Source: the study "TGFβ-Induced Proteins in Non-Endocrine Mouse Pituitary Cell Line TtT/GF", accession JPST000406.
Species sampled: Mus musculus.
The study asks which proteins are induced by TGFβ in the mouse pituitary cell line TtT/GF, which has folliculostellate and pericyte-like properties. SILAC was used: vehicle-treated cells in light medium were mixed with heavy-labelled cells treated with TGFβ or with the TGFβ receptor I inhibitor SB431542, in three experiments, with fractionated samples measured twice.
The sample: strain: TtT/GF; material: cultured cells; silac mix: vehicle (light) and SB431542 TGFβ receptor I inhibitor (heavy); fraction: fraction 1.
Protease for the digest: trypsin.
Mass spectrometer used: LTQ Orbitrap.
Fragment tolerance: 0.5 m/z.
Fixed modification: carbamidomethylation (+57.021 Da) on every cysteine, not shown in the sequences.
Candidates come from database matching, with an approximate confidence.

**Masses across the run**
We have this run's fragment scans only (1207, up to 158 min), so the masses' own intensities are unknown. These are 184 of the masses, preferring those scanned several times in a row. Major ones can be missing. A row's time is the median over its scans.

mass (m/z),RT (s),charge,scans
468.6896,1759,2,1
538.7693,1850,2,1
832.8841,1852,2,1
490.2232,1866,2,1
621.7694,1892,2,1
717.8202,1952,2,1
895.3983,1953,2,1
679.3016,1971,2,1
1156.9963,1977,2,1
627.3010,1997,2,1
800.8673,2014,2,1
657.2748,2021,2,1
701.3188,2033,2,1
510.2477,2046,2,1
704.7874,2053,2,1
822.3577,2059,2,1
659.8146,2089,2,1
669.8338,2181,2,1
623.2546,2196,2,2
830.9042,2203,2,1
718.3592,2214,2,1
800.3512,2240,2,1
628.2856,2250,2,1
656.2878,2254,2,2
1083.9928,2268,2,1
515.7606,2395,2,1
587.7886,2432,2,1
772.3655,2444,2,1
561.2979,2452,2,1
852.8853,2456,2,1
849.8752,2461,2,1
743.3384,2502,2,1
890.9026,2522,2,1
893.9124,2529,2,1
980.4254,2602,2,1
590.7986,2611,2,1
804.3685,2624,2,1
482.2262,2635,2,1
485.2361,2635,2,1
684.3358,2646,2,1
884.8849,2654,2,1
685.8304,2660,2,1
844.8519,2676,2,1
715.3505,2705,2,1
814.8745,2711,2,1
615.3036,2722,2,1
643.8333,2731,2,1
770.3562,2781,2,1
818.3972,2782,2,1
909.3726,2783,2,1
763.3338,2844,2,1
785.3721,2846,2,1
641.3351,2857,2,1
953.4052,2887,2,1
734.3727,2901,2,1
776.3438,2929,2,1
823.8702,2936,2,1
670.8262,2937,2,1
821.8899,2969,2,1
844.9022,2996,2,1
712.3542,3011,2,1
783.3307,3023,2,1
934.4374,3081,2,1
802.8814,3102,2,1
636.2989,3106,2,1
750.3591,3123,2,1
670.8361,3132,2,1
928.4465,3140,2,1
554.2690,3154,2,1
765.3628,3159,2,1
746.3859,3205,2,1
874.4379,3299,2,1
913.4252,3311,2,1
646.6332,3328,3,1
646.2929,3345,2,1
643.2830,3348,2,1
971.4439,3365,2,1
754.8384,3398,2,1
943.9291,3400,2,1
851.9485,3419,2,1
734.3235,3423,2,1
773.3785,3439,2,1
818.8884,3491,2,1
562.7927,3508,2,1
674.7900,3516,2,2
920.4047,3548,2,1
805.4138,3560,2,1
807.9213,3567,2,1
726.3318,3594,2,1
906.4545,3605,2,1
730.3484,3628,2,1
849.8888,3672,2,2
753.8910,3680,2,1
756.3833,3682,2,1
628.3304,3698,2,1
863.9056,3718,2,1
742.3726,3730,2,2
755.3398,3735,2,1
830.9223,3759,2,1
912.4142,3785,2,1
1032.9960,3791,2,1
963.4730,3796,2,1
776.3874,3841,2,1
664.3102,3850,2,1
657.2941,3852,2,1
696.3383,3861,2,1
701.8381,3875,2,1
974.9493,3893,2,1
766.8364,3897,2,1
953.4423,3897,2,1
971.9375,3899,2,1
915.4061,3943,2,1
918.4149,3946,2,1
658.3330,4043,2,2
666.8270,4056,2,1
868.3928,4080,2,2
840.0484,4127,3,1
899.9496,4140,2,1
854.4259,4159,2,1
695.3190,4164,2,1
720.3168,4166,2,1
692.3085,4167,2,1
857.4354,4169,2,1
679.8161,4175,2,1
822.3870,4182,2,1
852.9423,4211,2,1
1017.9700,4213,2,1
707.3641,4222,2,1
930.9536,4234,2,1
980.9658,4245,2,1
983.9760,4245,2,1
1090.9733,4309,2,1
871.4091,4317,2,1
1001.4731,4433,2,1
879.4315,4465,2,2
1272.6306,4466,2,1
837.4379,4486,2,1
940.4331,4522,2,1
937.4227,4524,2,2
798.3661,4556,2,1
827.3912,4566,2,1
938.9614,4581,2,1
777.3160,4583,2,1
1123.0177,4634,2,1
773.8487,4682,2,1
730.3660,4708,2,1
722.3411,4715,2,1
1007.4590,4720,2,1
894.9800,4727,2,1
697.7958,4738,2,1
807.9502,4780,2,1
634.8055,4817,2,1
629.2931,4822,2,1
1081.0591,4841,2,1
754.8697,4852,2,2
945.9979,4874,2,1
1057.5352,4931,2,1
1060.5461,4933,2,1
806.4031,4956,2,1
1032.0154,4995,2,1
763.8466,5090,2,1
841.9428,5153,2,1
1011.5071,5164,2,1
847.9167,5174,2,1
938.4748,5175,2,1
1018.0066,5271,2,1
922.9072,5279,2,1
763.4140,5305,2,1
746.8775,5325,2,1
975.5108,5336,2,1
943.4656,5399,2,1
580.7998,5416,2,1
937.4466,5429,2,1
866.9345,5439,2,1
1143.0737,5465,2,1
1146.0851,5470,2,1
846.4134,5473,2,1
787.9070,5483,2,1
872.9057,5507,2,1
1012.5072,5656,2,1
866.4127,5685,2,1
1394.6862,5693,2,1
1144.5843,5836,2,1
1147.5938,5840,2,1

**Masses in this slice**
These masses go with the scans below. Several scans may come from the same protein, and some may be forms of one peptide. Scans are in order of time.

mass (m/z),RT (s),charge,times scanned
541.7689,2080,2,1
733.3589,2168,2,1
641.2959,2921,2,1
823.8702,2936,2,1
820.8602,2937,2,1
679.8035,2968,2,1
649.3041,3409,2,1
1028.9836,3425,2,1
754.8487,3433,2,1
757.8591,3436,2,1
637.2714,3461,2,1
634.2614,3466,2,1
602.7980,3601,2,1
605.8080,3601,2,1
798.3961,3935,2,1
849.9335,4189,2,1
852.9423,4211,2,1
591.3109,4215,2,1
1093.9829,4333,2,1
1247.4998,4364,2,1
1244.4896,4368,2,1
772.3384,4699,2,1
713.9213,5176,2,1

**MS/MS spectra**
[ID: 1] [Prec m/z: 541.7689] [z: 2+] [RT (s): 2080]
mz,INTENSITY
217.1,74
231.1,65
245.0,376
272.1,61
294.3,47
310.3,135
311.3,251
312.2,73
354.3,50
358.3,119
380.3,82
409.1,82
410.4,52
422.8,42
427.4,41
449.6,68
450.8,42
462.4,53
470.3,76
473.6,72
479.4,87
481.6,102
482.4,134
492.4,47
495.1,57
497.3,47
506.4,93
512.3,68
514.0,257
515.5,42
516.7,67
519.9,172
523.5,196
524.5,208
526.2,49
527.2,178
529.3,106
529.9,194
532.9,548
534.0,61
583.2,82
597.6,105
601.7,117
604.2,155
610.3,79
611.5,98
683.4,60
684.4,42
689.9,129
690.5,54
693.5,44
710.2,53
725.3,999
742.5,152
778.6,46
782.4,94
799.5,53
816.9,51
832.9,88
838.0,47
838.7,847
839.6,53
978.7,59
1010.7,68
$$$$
Top candidate: DEINETDLK(+6)
Assignment confidence: secure
Source protein: Amino acid transporter heavy chain SLC3A2 (Slc3a2, P10852)
Annotation:
482.4 y4
611.5 y5
725.3 y6
838.7 y7
245.0 b2
358.3 b3
583.2 b5-H2O
799.5 b7-H2O
217.1 a2
532.9 prec-H2O++
839.6 y7 M+1

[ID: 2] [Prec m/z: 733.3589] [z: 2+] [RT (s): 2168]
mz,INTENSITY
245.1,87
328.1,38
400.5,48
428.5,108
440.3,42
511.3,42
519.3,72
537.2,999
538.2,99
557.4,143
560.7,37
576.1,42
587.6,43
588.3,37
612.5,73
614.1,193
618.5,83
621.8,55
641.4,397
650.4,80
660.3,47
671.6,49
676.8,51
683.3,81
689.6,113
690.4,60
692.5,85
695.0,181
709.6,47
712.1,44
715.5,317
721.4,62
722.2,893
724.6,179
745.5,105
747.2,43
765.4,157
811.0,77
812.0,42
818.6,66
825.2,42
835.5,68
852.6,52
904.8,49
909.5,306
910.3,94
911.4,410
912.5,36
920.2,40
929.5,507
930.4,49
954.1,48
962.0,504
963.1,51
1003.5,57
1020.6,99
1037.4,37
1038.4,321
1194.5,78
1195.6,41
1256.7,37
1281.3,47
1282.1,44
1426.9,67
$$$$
Top candidate: LASGVEGSDIPDDGK(+6)
Assignment confidence: secure
Source protein: Serine/threonine-protein kinase OSR1 (Oxsr1, Q6P9R2)
Annotation:
440.3 y4
537.2 y5
650.4 y6
765.4 y7
909.5 y9
1038.4 y10
1194.5 y12
641.4 y13++
428.5 b5
557.4 b6
614.1 b7
929.5 b10
1256.7 b13
519.3 y5-H2O
835.5 y8-NH3
683.3 b8-H2O
911.4 b10-H2O
724.6 prec-H2O++
538.2 y5 M+1
910.3 y9 M+1
912.5 b10-H2O M+1
930.4 b10 M+1
1195.6 y12 M+1

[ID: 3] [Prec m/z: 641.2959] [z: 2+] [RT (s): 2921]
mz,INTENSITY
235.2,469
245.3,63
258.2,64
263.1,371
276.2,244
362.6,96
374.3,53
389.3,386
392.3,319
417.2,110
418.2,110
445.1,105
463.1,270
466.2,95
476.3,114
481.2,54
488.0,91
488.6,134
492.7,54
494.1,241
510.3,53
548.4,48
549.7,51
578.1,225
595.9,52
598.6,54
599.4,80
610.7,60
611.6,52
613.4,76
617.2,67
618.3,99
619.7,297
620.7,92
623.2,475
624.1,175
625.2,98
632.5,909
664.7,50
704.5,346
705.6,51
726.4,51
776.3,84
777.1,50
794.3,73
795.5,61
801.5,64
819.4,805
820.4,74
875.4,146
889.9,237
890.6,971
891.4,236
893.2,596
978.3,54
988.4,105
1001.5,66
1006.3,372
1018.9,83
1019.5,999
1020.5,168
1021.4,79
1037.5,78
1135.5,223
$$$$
Top candidate: DFEADSEVIEK
Assignment confidence: secure
Source protein: Utrophin (Utrn, E9Q6R7)
Annotation:
276.2 y2
389.3 y3
617.2 y5
704.5 y6
819.4 y7
890.6 y8
1019.5 y9
510.3 y9++
263.1 b2
392.3 b3
463.1 b4
578.1 b5
794.3 b7
893.2 b8
1006.3 b9
1135.5 b10
258.2 y2-H2O
599.4 y5-H2O
801.5 y7-H2O
1001.5 y9-H2O
245.3 b2-H2O
374.3 b3-H2O
445.1 b4-H2O
776.3 b7-H2O
875.4 b8-H2O
988.4 b9-H2O
235.2 a2
632.5 prec-H2O++
705.6 y6 M+1
777.1 b7-H2O M+1
820.4 y7 M+1
891.4 y8 M+1
1020.5 y9 M+1

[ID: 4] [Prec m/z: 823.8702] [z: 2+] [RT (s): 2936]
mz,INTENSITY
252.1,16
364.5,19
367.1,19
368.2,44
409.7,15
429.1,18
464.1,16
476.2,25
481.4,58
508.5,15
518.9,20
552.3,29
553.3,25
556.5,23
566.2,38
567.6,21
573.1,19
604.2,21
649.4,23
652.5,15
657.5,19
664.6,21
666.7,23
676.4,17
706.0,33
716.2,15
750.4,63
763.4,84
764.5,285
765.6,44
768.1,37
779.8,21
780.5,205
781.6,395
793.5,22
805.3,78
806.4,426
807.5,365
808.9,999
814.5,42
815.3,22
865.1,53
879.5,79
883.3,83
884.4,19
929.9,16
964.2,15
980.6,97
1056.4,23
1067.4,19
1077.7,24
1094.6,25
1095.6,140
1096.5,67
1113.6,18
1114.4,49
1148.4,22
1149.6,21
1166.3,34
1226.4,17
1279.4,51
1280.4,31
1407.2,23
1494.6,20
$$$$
Top candidate: MSDSMDTDPSVLGASK(+6)
Assignment confidence: secure
Source protein: Ras-related protein Rab-3B (Rab3b, Q9CZT8)
Annotation:
368.2 y4
481.4 y5
764.5 y8
879.5 y9
980.6 y10
1095.6 y11
552.3 b5
883.3 b8
1067.4 b10
1166.3 b11
1279.4 b12
649.4 y7-H2O
1077.7 y11-H2O
706.0 y14-H2O++
750.4 b7-H2O
1148.4 b11-H2O
765.6 y8 M+1
884.4 b8 M+1
1096.5 y11 M+1
1280.4 b12 M+1

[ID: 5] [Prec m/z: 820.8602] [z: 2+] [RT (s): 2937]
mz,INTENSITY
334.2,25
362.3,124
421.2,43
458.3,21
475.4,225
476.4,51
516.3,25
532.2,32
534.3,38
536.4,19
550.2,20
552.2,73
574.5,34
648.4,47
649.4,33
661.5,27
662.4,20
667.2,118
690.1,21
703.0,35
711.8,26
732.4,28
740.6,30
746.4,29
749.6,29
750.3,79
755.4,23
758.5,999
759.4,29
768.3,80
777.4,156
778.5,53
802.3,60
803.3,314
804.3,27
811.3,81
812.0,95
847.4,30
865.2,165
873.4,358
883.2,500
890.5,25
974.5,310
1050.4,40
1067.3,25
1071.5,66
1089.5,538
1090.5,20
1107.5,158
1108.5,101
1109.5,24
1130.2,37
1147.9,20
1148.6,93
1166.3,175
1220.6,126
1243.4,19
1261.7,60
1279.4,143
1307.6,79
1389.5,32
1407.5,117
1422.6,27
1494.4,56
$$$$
Against scan 4, this peptide measures about 6.02 Da lighter. Recurring here: scan 4's b5, b8, b10, b11 and b12. Shifted by that mass: scan 4's y4 to 362.3, y5 to 475.4, y8 to 758.5, y9 to 873.4, y10 to 974.5.
Top candidate: MSDSMDTDPSVLGASK
Assignment confidence: secure
Source protein: Ras-related protein Rab-3B (Rab3b, Q9CZT8)
Annotation:
362.3 y4
475.4 y5
574.5 y6
661.5 y7
758.5 y8
873.4 y9
974.5 y10
1089.5 y11
1220.6 y12
1307.6 y13
1422.6 y14
711.8 y14++
755.4 y15++
334.2 b3
421.2 b4
552.2 b5
667.2 b6
768.3 b7
883.2 b8
1067.3 b10
1166.3 b11
1279.4 b12
1407.5 b14
1494.4 b15
458.3 y5-NH3
1071.5 y11-H2O
534.3 b5-H2O
750.3 b7-H2O
865.2 b8-H2O
1148.6 b11-H2O
1389.5 b14-H2O
812.0 prec-H2O++
476.4 y5 M+1
759.4 y8 M+1
1090.5 y11 M+1

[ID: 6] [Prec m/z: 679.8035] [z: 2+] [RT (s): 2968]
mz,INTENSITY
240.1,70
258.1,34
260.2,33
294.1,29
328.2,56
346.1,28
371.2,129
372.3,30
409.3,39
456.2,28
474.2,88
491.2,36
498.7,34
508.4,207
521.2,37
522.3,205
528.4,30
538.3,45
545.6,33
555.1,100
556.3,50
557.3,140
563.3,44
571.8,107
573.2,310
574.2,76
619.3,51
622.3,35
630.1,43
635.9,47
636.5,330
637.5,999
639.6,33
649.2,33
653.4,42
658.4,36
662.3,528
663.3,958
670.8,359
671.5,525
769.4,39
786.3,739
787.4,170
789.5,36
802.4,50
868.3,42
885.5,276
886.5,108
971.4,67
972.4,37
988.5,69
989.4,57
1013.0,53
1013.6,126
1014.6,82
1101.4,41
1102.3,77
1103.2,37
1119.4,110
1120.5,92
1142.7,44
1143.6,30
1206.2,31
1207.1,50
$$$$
Top candidate: DTEQVDNWMSK(+6)
Assignment confidence: secure
Source protein: Spectrin alpha chain, non-erythrocytic 1 (Sptan1, P16546)
Annotation:
240.1 y2
371.2 y3
557.3 y4
786.3 y6
885.5 y7
1013.6 y8
1142.7 y9
571.8 y9++
622.3 y10++
346.1 b3
474.2 b4
573.2 b5
802.4 b7
988.5 b8
1119.4 b9
653.4 y5-H2O
769.4 y6-NH3
868.3 y7-NH3
328.2 b3-H2O
456.2 b4-H2O
555.1 b5-H2O
971.4 b8-NH3
1101.4 b9-H2O
1102.3 b9-NH3
670.8 prec-H2O++
372.3 y3 M+1
574.2 b5 M+1
787.4 y6 M+1
886.5 y7 M+1
972.4 b8-NH3 M+1
1014.6 y8 M+1
1103.2 b9-NH3 M+1
1120.5 b9 M+1
1143.6 y9 M+1

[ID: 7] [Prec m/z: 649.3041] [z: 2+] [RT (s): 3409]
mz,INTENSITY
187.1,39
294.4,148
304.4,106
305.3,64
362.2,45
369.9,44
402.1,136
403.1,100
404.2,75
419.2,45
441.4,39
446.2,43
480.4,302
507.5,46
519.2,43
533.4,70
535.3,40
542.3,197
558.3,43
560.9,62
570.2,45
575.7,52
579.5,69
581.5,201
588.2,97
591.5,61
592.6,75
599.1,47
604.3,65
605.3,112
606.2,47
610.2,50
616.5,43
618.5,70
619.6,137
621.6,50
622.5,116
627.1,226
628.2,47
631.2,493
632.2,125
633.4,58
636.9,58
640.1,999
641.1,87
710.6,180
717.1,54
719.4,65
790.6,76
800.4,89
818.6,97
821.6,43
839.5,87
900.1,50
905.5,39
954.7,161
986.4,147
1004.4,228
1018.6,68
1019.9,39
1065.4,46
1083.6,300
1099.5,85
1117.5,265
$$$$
Top candidate: DVEDEETWIR(+6)
Assignment confidence: secure
Source protein: Spectrin alpha chain, non-erythrocytic 1 (Sptan1, P16546)
Annotation:
294.4 y2
480.4 y3
581.5 y4
710.6 y5
839.5 y6
954.7 y7
1083.6 y8
542.3 y8++
588.2 b5
818.6 b7
1004.4 b8
1117.5 b9
821.6 y6-H2O
441.4 b4-H2O
570.2 b5-H2O
800.4 b7-H2O
986.4 b8-H2O
1099.5 b9-H2O
187.1 a2
640.1 prec-H2O++

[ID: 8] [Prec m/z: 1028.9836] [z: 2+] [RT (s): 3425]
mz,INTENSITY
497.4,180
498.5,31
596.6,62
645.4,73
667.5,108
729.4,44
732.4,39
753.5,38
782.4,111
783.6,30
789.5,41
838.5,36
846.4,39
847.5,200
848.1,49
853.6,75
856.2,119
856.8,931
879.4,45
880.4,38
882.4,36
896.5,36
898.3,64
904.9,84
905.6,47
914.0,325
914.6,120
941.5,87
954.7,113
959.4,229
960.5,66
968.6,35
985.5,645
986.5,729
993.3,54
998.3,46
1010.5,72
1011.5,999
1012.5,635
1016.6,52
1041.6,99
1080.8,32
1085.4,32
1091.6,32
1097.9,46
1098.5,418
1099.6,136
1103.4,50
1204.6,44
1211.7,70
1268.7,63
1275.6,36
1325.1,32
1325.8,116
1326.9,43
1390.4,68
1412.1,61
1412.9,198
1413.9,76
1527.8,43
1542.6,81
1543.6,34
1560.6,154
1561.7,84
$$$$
Top candidate: TEDPSDSGGLGSTADAVGSSLK(+6)
Assignment confidence: secure
Source protein: Golgin subfamily A member 3 (Golga3, P55937)
Annotation:
497.4 y5
596.6 y6
667.5 y7
782.4 y8
853.6 y9
954.7 y10
1041.6 y11
1098.5 y12
1211.7 y13
1268.7 y14
1325.8 y15
1412.9 y16
1527.8 y17
856.8 y19++
914.0 y20++
645.4 b6
732.4 b7
789.5 b8
846.4 b9
959.4 b10
1016.6 b11
1103.4 b12
1204.6 b13
1275.6 b14
1390.4 b15
1560.6 b17
1080.8 y12-H2O
847.5 y19-H2O++
904.9 y20-H2O++
941.5 b10-H2O
1085.4 b12-H2O
1542.6 b17-H2O
498.5 y5 M+1
783.6 y8 M+1
960.5 b10 M+1
1099.6 y12 M+1
1326.9 y15 M+1
1413.9 y16 M+1
1543.6 b17-H2O M+1
1561.7 b17 M+1

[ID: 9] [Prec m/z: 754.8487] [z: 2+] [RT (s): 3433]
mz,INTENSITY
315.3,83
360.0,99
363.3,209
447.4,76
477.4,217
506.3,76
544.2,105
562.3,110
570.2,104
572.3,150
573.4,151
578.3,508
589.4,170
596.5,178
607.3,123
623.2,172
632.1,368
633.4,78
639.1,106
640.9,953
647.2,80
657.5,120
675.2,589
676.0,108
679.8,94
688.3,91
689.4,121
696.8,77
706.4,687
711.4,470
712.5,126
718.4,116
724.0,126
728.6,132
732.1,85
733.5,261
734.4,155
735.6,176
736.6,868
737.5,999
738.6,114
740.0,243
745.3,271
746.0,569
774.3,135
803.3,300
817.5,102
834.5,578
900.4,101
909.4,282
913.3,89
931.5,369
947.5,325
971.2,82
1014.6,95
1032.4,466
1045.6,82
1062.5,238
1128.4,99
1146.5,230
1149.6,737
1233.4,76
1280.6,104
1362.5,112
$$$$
Top candidate: DIMSDLQQTNSEK
Assignment confidence: secure
Source protein: Utrophin (Utrn, E9Q6R7)
Annotation:
363.3 y3
477.4 y4
578.3 y5
706.4 y6
834.5 y7
947.5 y8
1062.5 y9
1149.6 y10
1280.6 y11
640.9 y11++
447.4 b4
562.3 b5
803.3 b7
931.5 b8
1032.4 b9
1146.5 b10
1233.4 b11
1362.5 b12
689.4 y6-NH3
544.2 b5-H2O
688.3 y6-H2O or y12-H2O++
746.0 prec-H2O++

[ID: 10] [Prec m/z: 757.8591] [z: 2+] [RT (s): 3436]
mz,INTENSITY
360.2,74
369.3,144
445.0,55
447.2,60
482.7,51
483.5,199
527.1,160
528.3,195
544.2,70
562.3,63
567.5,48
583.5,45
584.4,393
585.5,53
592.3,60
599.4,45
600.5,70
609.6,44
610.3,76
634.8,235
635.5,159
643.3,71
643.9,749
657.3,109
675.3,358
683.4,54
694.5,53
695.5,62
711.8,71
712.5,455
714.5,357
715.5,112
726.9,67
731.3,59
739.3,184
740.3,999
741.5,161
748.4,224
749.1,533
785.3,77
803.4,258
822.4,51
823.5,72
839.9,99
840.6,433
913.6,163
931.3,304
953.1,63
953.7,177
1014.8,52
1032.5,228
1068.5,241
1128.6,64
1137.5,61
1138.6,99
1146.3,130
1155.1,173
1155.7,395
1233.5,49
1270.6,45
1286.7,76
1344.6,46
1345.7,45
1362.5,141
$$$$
Against scan 9, the neutral mass is about 6.02 Da heavier. Shared peaks include scan 9's b4, b5, b7, b8, b9, b11 and b12. Moved by the same mass: scan 9's y3 to 369.3, y4 to 483.5, y5 to 584.4, y6 to 712.5, y7 to 840.6.
Top candidate: DIMSDLQQTNSEK(+6)
Assignment confidence: secure
Source protein: Utrophin (Utrn, E9Q6R7)
Annotation:
369.3 y3
483.5 y4
584.4 y5
712.5 y6
840.6 y7
953.7 y8
1068.5 y9
1155.7 y10
1286.7 y11
643.9 y11++
360.2 b3
447.2 b4
562.3 b5
675.3 b6
803.4 b7
931.3 b8
1032.5 b9
1233.5 b11
1362.5 b12
567.5 y5-NH3
694.5 y6-H2O
695.5 y6-NH3
822.4 y7-H2O
823.5 y7-NH3
1138.6 y10-NH3
544.2 b5-H2O
657.3 b6-H2O
785.3 b7-H2O
913.6 b8-H2O
1128.6 b10-H2O
1344.6 b12-H2O
749.1 prec-H2O++
585.5 y5 M+1

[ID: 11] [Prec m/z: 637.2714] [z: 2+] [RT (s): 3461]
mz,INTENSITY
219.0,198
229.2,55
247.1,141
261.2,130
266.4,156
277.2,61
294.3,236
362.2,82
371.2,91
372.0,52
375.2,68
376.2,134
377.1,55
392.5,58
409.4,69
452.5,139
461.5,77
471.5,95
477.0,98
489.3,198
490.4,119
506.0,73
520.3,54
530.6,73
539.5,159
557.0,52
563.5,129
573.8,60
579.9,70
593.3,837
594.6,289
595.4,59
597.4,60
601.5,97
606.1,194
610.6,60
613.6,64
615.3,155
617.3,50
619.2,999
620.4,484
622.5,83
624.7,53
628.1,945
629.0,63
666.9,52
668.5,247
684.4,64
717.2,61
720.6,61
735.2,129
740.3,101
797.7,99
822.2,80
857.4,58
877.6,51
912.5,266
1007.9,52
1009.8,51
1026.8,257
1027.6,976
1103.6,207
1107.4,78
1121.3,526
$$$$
Top candidate: DMDDEESWIK(+6)
Assignment confidence: secure
Source protein: Spectrin alpha chain, non-erythrocytic 1 (Sptan1, P16546)
Annotation:
266.4 y2
452.5 y3
539.5 y4
668.5 y5
797.7 y6
912.5 y7
1027.6 y8
579.9 y9++
247.1 b2
362.2 b3
477.0 b4
606.1 b5
735.2 b6
822.2 b7
1121.3 b9
229.2 b2-H2O
717.2 b6-H2O
1103.6 b9-H2O
219.0 a2
628.1 prec-H2O++

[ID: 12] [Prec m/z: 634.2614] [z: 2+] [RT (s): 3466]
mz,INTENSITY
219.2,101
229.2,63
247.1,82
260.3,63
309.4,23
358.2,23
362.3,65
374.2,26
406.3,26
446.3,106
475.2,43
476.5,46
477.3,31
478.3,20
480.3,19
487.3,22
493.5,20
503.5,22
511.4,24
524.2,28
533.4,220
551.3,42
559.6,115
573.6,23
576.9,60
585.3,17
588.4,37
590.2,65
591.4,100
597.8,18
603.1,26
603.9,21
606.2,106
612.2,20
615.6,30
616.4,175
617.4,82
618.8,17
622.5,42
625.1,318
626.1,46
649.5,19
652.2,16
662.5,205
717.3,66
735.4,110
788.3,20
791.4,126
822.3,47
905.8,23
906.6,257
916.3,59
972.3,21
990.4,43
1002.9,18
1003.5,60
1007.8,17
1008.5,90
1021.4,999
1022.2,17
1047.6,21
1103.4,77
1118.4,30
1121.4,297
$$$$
Against scan 11, this peptide measures about 6.02 Da lighter. Recurring here: that scan's b2, b3, b5, b6, b7 and b9. Shifted by that mass: scan 11's y2 to 260.3, y3 to 446.3, y4 to 533.4, y5 to 662.5, y6 to 791.4.
Top candidate: DMDDEESWIK
Assignment confidence: secure
Source protein: Spectrin alpha chain, non-erythrocytic 1 (Sptan1, P16546)
Annotation:
260.3 y2
446.3 y3
533.4 y4
662.5 y5
791.4 y6
906.6 y7
1021.4 y8
511.4 y8++
576.9 y9++
247.1 b2
362.3 b3
606.2 b5
735.4 b6
822.3 b7
1008.5 b8
1121.4 b9
1003.5 y8-H2O
229.2 b2-H2O
588.4 b5-H2O
717.3 b6-H2O
990.4 b8-H2O
1103.4 b9-H2O
219.2 a2
625.1 prec-H2O++
1022.2 y8 M+1

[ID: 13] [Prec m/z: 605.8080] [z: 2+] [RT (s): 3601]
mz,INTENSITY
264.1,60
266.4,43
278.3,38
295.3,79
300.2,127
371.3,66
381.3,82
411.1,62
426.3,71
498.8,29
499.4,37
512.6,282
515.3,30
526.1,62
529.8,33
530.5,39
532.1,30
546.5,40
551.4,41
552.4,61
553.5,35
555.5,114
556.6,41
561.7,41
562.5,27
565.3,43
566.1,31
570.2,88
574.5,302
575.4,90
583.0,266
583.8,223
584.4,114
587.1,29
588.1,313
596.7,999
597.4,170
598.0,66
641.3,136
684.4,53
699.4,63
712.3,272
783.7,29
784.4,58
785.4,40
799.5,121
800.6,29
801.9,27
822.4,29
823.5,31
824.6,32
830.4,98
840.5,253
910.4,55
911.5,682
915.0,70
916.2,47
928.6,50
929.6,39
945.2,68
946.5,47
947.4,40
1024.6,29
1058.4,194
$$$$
Top candidate: DAIAQAEMDLK(+6)
Assignment confidence: secure
Source protein: Calcium uniporter protein, mitochondrial (Mcu, Q3UMR5)
Annotation:
266.4 y2
381.3 y3
641.3 y5
712.3 y6
840.5 y7
911.5 y8
1024.6 y9
300.2 b3
371.3 b4
499.4 b5
570.2 b6
699.4 b7
830.4 b8
1058.4 b10
822.4 y7-H2O
552.4 b6-H2O
512.6 y9++ or y4
596.7 prec-H2O++

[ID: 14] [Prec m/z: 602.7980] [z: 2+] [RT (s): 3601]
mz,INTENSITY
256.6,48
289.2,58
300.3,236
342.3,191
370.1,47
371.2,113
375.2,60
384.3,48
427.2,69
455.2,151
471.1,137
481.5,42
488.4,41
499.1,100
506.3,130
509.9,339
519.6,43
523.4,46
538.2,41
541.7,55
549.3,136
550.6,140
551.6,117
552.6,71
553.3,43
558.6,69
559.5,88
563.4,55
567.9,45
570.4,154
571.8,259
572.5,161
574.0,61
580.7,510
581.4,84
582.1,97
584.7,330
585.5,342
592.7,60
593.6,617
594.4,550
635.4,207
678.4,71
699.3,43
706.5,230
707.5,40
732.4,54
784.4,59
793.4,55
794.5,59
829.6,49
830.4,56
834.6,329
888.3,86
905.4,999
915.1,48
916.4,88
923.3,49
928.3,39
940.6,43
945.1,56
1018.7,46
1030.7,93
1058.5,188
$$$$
Against scan 13, the neutral mass is about 6.02 Da lighter. Recurring here: that scan's b3, b4, b5, b6, b7, b8 and b10. Shifted by that mass: that scan's y3 to 375.2, y5 to 635.4, y6 to 706.5, y7 to 834.6, y8 to 905.4.
Top candidate: DAIAQAEMDLK
Assignment confidence: secure
Source protein: Calcium uniporter protein, mitochondrial (Mcu, Q3UMR5)
Annotation:
375.2 y3
506.3 y4
635.4 y5
706.5 y6
834.6 y7
905.4 y8
1018.7 y9
509.9 y9++
300.3 b3
371.2 b4
499.1 b5
570.4 b6
699.3 b7
830.4 b8
1058.5 b10
488.4 y4-H2O
553.3 b6-NH3
928.3 b9-NH3
593.6 prec-H2O++
707.5 y6 M+1

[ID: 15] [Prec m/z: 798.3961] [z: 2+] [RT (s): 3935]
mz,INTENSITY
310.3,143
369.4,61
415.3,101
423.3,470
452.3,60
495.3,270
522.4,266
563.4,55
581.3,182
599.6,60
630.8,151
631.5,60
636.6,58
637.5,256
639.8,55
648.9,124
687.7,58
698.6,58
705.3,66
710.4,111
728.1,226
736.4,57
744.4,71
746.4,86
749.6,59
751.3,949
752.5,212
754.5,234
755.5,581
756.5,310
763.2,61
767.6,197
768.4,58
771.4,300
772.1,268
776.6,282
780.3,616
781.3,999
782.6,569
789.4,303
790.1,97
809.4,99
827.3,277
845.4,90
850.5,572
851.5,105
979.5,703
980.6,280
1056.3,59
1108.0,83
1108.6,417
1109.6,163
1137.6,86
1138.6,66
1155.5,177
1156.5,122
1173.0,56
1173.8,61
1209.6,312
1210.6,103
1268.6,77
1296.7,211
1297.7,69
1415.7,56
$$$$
Top candidate: EGLSTEEVNDVLER(+6)
Assignment confidence: secure
Source protein: Utrophin (Utrn, E9Q6R7)
Annotation:
310.3 y2
423.3 y3
522.4 y4
637.5 y5
751.3 y6
850.5 y7
979.5 y8
1108.6 y9
1209.6 y10
1296.7 y11
648.9 y11++
705.3 y12++
746.4 b7
845.4 b8
1415.7 b13
369.4 b4-H2O
827.3 b8-H2O
1056.3 b10-H2O
1155.5 b11-H2O
1268.6 b12-H2O
789.4 prec-H2O++
752.5 y6 M+1
851.5 y7 M+1
980.6 y8 M+1
1109.6 y9 M+1
1210.6 y10 M+1
1297.7 y11 M+1

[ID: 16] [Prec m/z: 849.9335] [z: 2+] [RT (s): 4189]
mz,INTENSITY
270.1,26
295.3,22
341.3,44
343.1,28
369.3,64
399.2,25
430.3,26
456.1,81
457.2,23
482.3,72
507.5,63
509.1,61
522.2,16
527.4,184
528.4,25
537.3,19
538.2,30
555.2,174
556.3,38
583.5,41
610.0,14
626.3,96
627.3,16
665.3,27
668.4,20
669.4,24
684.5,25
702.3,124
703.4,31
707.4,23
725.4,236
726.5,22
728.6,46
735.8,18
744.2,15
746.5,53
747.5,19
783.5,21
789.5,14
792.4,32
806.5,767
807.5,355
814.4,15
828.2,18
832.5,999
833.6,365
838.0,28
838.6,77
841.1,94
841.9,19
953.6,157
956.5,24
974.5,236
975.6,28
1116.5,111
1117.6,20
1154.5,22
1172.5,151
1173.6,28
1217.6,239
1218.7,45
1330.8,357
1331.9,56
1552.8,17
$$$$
Top candidate: DPGVITYDLPTPPGEK
Assignment confidence: secure
Source protein: Valine--tRNA ligase (Vars1, Q9Z1Q9)
Annotation:
430.3 y4
527.4 y5
725.4 y7
838.6 y8
953.6 y9
1116.5 y10
1217.6 y11
1330.8 y12
792.4 y15++
270.1 b3
369.3 b4
482.3 b5
583.5 b6
746.5 b7
974.5 b9
1172.5 b11
1552.8 b15
707.4 y7-H2O
728.6 b7-H2O
956.5 b9-H2O
1154.5 b11-H2O
341.3 a4
555.2 a6
841.1 prec-H2O++
528.4 y5 M+1
726.5 y7 M+1
747.5 b7 M+1
975.6 b9 M+1
1117.6 y10 M+1
1173.6 b11 M+1
1218.7 y11 M+1
1331.9 y12 M+1

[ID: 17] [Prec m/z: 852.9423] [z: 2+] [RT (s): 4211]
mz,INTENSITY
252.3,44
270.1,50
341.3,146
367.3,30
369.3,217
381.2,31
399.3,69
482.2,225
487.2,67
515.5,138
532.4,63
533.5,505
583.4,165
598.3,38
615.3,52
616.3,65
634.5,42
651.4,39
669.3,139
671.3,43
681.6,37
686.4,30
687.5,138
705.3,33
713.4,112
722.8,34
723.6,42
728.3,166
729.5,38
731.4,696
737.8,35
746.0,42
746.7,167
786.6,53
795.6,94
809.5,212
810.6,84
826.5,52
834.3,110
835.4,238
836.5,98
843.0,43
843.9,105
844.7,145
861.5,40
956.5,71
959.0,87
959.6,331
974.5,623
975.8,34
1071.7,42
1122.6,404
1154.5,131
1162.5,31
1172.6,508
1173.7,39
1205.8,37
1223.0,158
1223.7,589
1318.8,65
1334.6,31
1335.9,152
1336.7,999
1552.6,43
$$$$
Against scan 16, this peptide measures about 6.02 Da heavier. The peaks in common include that scan's b3, b4, b5, b6, b7, b9 and b11. Shifted by that mass: that scan's y5 to 533.5, y7 to 731.4, y9 to 959.6, y10 to 1122.6, y11 to 1223.7.
Top candidate: DPGVITYDLPTPPGEK(+6)
Assignment confidence: secure
Source protein: Valine--tRNA ligase (Vars1, Q9Z1Q9)
Annotation:
533.5 y5
634.5 y6
731.4 y7
959.6 y9
1122.6 y10
1223.7 y11
1336.7 y12
669.3 y12++
795.6 y15++
270.1 b3
369.3 b4
482.2 b5
583.4 b6
746.7 b7
861.5 b8
974.5 b9
1071.7 b10
1172.6 b11
515.5 y5-H2O
713.4 y7-H2O
826.5 y8-H2O
1205.8 y11-H2O
1318.8 y12-H2O
252.3 b3-H2O
728.3 b7-H2O
956.5 b9-H2O
1154.5 b11-H2O
341.3 a4
843.9 prec-H2O++
729.5 b7-H2O M+1
1173.7 b11 M+1

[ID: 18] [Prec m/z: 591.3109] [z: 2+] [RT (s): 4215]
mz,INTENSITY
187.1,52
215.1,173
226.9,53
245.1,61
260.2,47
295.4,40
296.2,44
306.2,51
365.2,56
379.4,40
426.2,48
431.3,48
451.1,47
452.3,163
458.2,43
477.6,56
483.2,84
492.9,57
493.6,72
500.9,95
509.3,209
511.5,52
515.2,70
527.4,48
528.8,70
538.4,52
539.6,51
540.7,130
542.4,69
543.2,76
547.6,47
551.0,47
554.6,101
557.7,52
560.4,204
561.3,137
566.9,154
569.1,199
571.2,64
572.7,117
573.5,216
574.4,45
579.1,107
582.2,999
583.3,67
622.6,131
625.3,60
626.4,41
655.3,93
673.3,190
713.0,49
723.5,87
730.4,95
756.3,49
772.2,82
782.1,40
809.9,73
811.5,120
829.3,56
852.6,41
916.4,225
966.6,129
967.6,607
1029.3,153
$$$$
Top candidate: DVDETIGWIK(+6)
Assignment confidence: secure
Source protein: Spectrin alpha chain, non-erythrocytic 1 (Sptan1, P16546)
Annotation:
452.3 y3
509.3 y4
622.6 y5
723.5 y6
852.6 y7
967.6 y8
215.1 b2
673.3 b6
730.4 b7
916.4 b8
542.4 b5-H2O
655.3 b6-H2O
187.1 a2
431.3 a4
582.2 prec-H2O++

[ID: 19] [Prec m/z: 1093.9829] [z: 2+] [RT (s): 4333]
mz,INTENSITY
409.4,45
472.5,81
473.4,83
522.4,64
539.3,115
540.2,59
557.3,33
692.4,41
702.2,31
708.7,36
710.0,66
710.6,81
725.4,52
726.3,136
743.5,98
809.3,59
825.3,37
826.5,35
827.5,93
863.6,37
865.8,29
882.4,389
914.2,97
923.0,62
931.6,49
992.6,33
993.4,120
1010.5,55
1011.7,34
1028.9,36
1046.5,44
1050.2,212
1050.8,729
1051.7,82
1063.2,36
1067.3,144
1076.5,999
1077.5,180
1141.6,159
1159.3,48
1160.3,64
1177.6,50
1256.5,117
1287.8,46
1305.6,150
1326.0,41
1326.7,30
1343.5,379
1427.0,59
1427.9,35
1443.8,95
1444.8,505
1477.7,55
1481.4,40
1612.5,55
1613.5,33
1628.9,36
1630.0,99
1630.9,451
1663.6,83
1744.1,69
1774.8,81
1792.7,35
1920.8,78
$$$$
Top candidate: DNLTLWTSDMQGDGEEQNK(+6)
Assignment confidence: secure
Source protein: 14-3-3 protein epsilon (Ywhae, P62259)
Annotation:
710.6 y6
825.3 y7
882.4 y8
1010.5 y9
1141.6 y10
1256.5 y11
1343.5 y12
1444.8 y13
1630.9 y14
923.0 y16++
557.3 b5
743.5 b6
931.6 b8
1046.5 b9
1177.6 b10
1305.6 b11
1477.7 b13
1663.6 b15
1792.7 b16
1920.8 b17
692.4 y6-H2O
992.6 y9-H2O
993.4 y9-NH3
1326.7 y12-NH3
914.2 y16-H2O++
539.3 b5-H2O
725.4 b6-H2O
726.3 b6-NH3
827.5 b7-NH3
1287.8 b11-H2O
1774.8 b16-H2O
1011.7 y9 M+1

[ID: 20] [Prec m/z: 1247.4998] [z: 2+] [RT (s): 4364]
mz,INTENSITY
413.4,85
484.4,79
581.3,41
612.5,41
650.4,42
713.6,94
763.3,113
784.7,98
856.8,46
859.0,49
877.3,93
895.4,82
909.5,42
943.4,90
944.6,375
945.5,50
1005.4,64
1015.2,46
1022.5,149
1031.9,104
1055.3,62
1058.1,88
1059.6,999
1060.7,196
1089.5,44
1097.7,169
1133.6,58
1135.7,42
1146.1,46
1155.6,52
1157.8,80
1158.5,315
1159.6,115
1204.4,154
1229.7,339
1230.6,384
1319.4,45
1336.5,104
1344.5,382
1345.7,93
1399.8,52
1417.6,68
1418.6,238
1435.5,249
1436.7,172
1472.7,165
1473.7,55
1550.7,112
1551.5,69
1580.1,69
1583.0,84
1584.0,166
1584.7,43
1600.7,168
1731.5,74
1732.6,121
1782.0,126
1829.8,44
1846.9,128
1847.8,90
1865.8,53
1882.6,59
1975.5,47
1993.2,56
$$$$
Top candidate: NADMSEDMQQDAVDCATQAMEK(+6)
Assignment confidence: secure
Source protein: Dynein light chain 2, cytoplasmic (Dynll2, Q9D0M5)
Annotation:
413.4 y3
484.4 y4
612.5 y5
713.6 y6
784.7 y7
944.6 y8
1059.6 y9
1158.5 y10
1229.7 y11
1344.5 y12
1472.7 y13
1600.7 y14
1846.9 y16
1031.9 y18++
1097.7 y19++
763.3 b7
1022.5 b9
1336.5 b12
1435.5 b13
1550.7 b14
1782.0 b16
1882.6 b17
1829.8 y16-NH3
1146.1 y20-H2O++
877.3 b8-NH3
1005.4 b9-NH3
1133.6 b10-NH3
1319.4 b12-NH3
1417.6 b13-H2O
1418.6 b13-NH3
1865.8 b17-NH3
945.5 y8 M+1
1060.7 y9 M+1
1159.6 y10 M+1
1345.7 y12 M+1
1436.7 b13 M+1
1473.7 y13 M+1
1551.5 b14 M+1
1847.8 y16 M+1

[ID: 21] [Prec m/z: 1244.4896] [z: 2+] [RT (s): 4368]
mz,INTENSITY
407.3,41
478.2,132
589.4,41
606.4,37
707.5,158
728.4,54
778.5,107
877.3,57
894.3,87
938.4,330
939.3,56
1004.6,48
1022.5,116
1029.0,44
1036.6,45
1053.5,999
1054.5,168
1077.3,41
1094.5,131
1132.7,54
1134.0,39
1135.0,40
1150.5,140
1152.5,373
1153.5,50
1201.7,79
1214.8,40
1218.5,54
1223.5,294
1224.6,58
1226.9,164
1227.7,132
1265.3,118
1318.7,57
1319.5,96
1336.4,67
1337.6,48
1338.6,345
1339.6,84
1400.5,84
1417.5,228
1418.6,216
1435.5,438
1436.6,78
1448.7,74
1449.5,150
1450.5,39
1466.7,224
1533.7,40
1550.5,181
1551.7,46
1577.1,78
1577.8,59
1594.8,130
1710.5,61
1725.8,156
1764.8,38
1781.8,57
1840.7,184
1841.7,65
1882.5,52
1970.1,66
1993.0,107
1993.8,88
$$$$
Relative to scan 20, this peptide measures about 6.02 Da lighter. Recurring here: that scan's b9, b12, b13, b14 and b16. Shifted by that mass: scan 20's y3 to 407.3, y4 to 478.2, y5 to 606.4, y6 to 707.5, y7 to 778.5.
Top candidate: NADMSEDMQQDAVDCATQAMEK
Assignment confidence: secure
Source protein: Dynein light chain 2, cytoplasmic (Dynll2, Q9D0M5)
Annotation:
407.3 y3
478.2 y4
606.4 y5
707.5 y6
778.5 y7
938.4 y8
1053.5 y9
1152.5 y10
1223.5 y11
1338.6 y12
1466.7 y13
1594.8 y14
1725.8 y15
1840.7 y16
1029.0 y18++
1094.5 y19++
894.3 b8
1022.5 b9
1150.5 b10
1265.3 b11
1336.4 b12
1435.5 b13
1550.5 b14
1710.5 b15
1781.8 b16
589.4 y5-NH3
1036.6 y9-NH3
1448.7 y13-H2O
1449.5 y13-NH3
1577.8 y14-NH3
877.3 b8-NH3
1319.5 b12-NH3
1417.5 b13-H2O
1533.7 b14-NH3
1764.8 b16-NH3
939.3 y8 M+1
1054.5 y9 M+1
1153.5 y10 M+1
1224.6 y11 M+1
1337.6 b12 M+1
1339.6 y12 M+1
1436.6 b13 M+1
1450.5 y13-NH3 M+1
1841.7 y16 M+1

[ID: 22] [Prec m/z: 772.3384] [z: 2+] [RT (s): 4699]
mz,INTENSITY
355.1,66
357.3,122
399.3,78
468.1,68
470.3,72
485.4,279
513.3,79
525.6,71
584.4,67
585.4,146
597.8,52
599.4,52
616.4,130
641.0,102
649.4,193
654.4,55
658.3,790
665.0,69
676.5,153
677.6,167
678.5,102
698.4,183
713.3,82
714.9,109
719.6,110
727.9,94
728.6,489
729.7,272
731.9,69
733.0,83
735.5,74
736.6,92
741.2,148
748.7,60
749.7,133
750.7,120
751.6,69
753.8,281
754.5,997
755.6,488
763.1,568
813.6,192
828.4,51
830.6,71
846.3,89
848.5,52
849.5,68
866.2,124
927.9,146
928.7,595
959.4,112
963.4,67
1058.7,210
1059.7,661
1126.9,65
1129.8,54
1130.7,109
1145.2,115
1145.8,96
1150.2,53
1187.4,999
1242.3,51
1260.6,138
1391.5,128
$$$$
Top candidate: DLQGAMDDLDADMK(+6)
Assignment confidence: secure
Source protein: Utrophin (Utrn, E9Q6R7)
Annotation:
399.3 y3
470.3 y4
585.4 y5
698.4 y6
813.6 y7
928.7 y8
1059.7 y9
1130.7 y10
1187.4 y11
658.3 y12++
714.9 y13++
357.3 b3
485.4 b5
616.4 b6
846.3 b8
959.4 b9
1260.6 b12
1391.5 b13
468.1 b5-NH3
599.4 b6-NH3
713.3 b7-H2O
828.4 b8-H2O
763.1 prec-H2O++

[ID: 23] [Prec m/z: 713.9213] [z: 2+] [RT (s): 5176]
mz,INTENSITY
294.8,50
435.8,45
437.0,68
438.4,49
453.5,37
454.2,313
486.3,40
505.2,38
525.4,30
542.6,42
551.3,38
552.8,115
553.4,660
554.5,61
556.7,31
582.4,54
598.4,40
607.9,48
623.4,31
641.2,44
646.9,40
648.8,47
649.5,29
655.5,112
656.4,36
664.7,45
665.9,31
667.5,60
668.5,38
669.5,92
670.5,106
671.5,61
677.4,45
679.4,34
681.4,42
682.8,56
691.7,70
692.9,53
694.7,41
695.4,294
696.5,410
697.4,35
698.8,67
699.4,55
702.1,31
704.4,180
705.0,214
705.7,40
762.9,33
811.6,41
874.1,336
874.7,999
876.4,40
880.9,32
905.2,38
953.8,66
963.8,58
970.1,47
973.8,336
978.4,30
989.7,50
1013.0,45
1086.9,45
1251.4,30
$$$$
Top candidate: DPQLVPILIDAAR(+6)
Assignment confidence: secure
Source protein: Sterol-4-alpha-carboxylate 3-dehydrogenase, decarboxylating (Nsdhl, Q9R1J0)
Annotation:
438.4 y4
551.3 y5
874.7 y8
973.8 y9
454.2 b4
553.4 b5
989.7 b9
525.4 a5
705.0 prec-H2O++
554.5 b5 M+1

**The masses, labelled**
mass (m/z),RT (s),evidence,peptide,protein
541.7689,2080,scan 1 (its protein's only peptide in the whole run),DEINETDLK(+6),Slc3a2 (rests on one peptide)
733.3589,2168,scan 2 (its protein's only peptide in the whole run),LASGVEGSDIPDDGK(+6),Oxsr1 (rests on one peptide)
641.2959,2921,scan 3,DFEADSEVIEK,Utrn
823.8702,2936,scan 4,MSDSMDTDPSVLGASK(+6),Rab3b
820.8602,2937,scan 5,MSDSMDTDPSVLGASK,Rab3b
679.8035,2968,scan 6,DTEQVDNWMSK(+6),Sptan1
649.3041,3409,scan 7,DVEDEETWIR(+6),Sptan1
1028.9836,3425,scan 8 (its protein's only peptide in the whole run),TEDPSDSGGLGSTADAVGSSLK(+6),Golga3 (rests on one peptide)
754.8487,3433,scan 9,DIMSDLQQTNSEK,Utrn
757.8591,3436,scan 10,DIMSDLQQTNSEK(+6),Utrn
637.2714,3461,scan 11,DMDDEESWIK(+6),Sptan1
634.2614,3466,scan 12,DMDDEESWIK,Sptan1
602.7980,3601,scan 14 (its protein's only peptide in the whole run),DAIAQAEMDLK,Mcu (rests on one peptide)
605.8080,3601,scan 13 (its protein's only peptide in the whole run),DAIAQAEMDLK(+6),Mcu (rests on one peptide)
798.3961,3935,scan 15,EGLSTEEVNDVLER(+6),Utrn
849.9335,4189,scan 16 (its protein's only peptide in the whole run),DPGVITYDLPTPPGEK,Vars1 (rests on one peptide)
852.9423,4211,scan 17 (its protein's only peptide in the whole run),DPGVITYDLPTPPGEK(+6),Vars1 (rests on one peptide)
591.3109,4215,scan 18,DVDETIGWIK(+6),Sptan1
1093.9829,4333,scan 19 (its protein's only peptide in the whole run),DNLTLWTSDMQGDGEEQNK(+6),Ywhae (rests on one peptide)
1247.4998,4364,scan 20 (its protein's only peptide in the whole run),NADMSEDMQQDAVDCATQAMEK(+6),Dynll2 (rests on one peptide)
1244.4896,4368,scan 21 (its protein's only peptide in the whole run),NADMSEDMQQDAVDCATQAMEK,Dynll2 (rests on one peptide)
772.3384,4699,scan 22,DLQGAMDDLDADMK(+6),Utrn
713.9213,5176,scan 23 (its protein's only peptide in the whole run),DPQLVPILIDAAR(+6),Nsdhl (rests on one peptide)

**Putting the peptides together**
- Scans 3, 9, 10, 15 and 22: 4 peptides of Utrophin (Utrn, E9Q6R7). These scans cover residues 142-154, 762-775, 1020-1030 and 2693-2706 of its 3430 residues.
- Scans 6, 7, 11, 12 and 18: 4 peptides of Spectrin alpha chain, non-erythrocytic 1 (Sptan1, P16546). These scans cover residues 263-272, 475-485, 792-801 and 1772-1781 of its 2472 residues.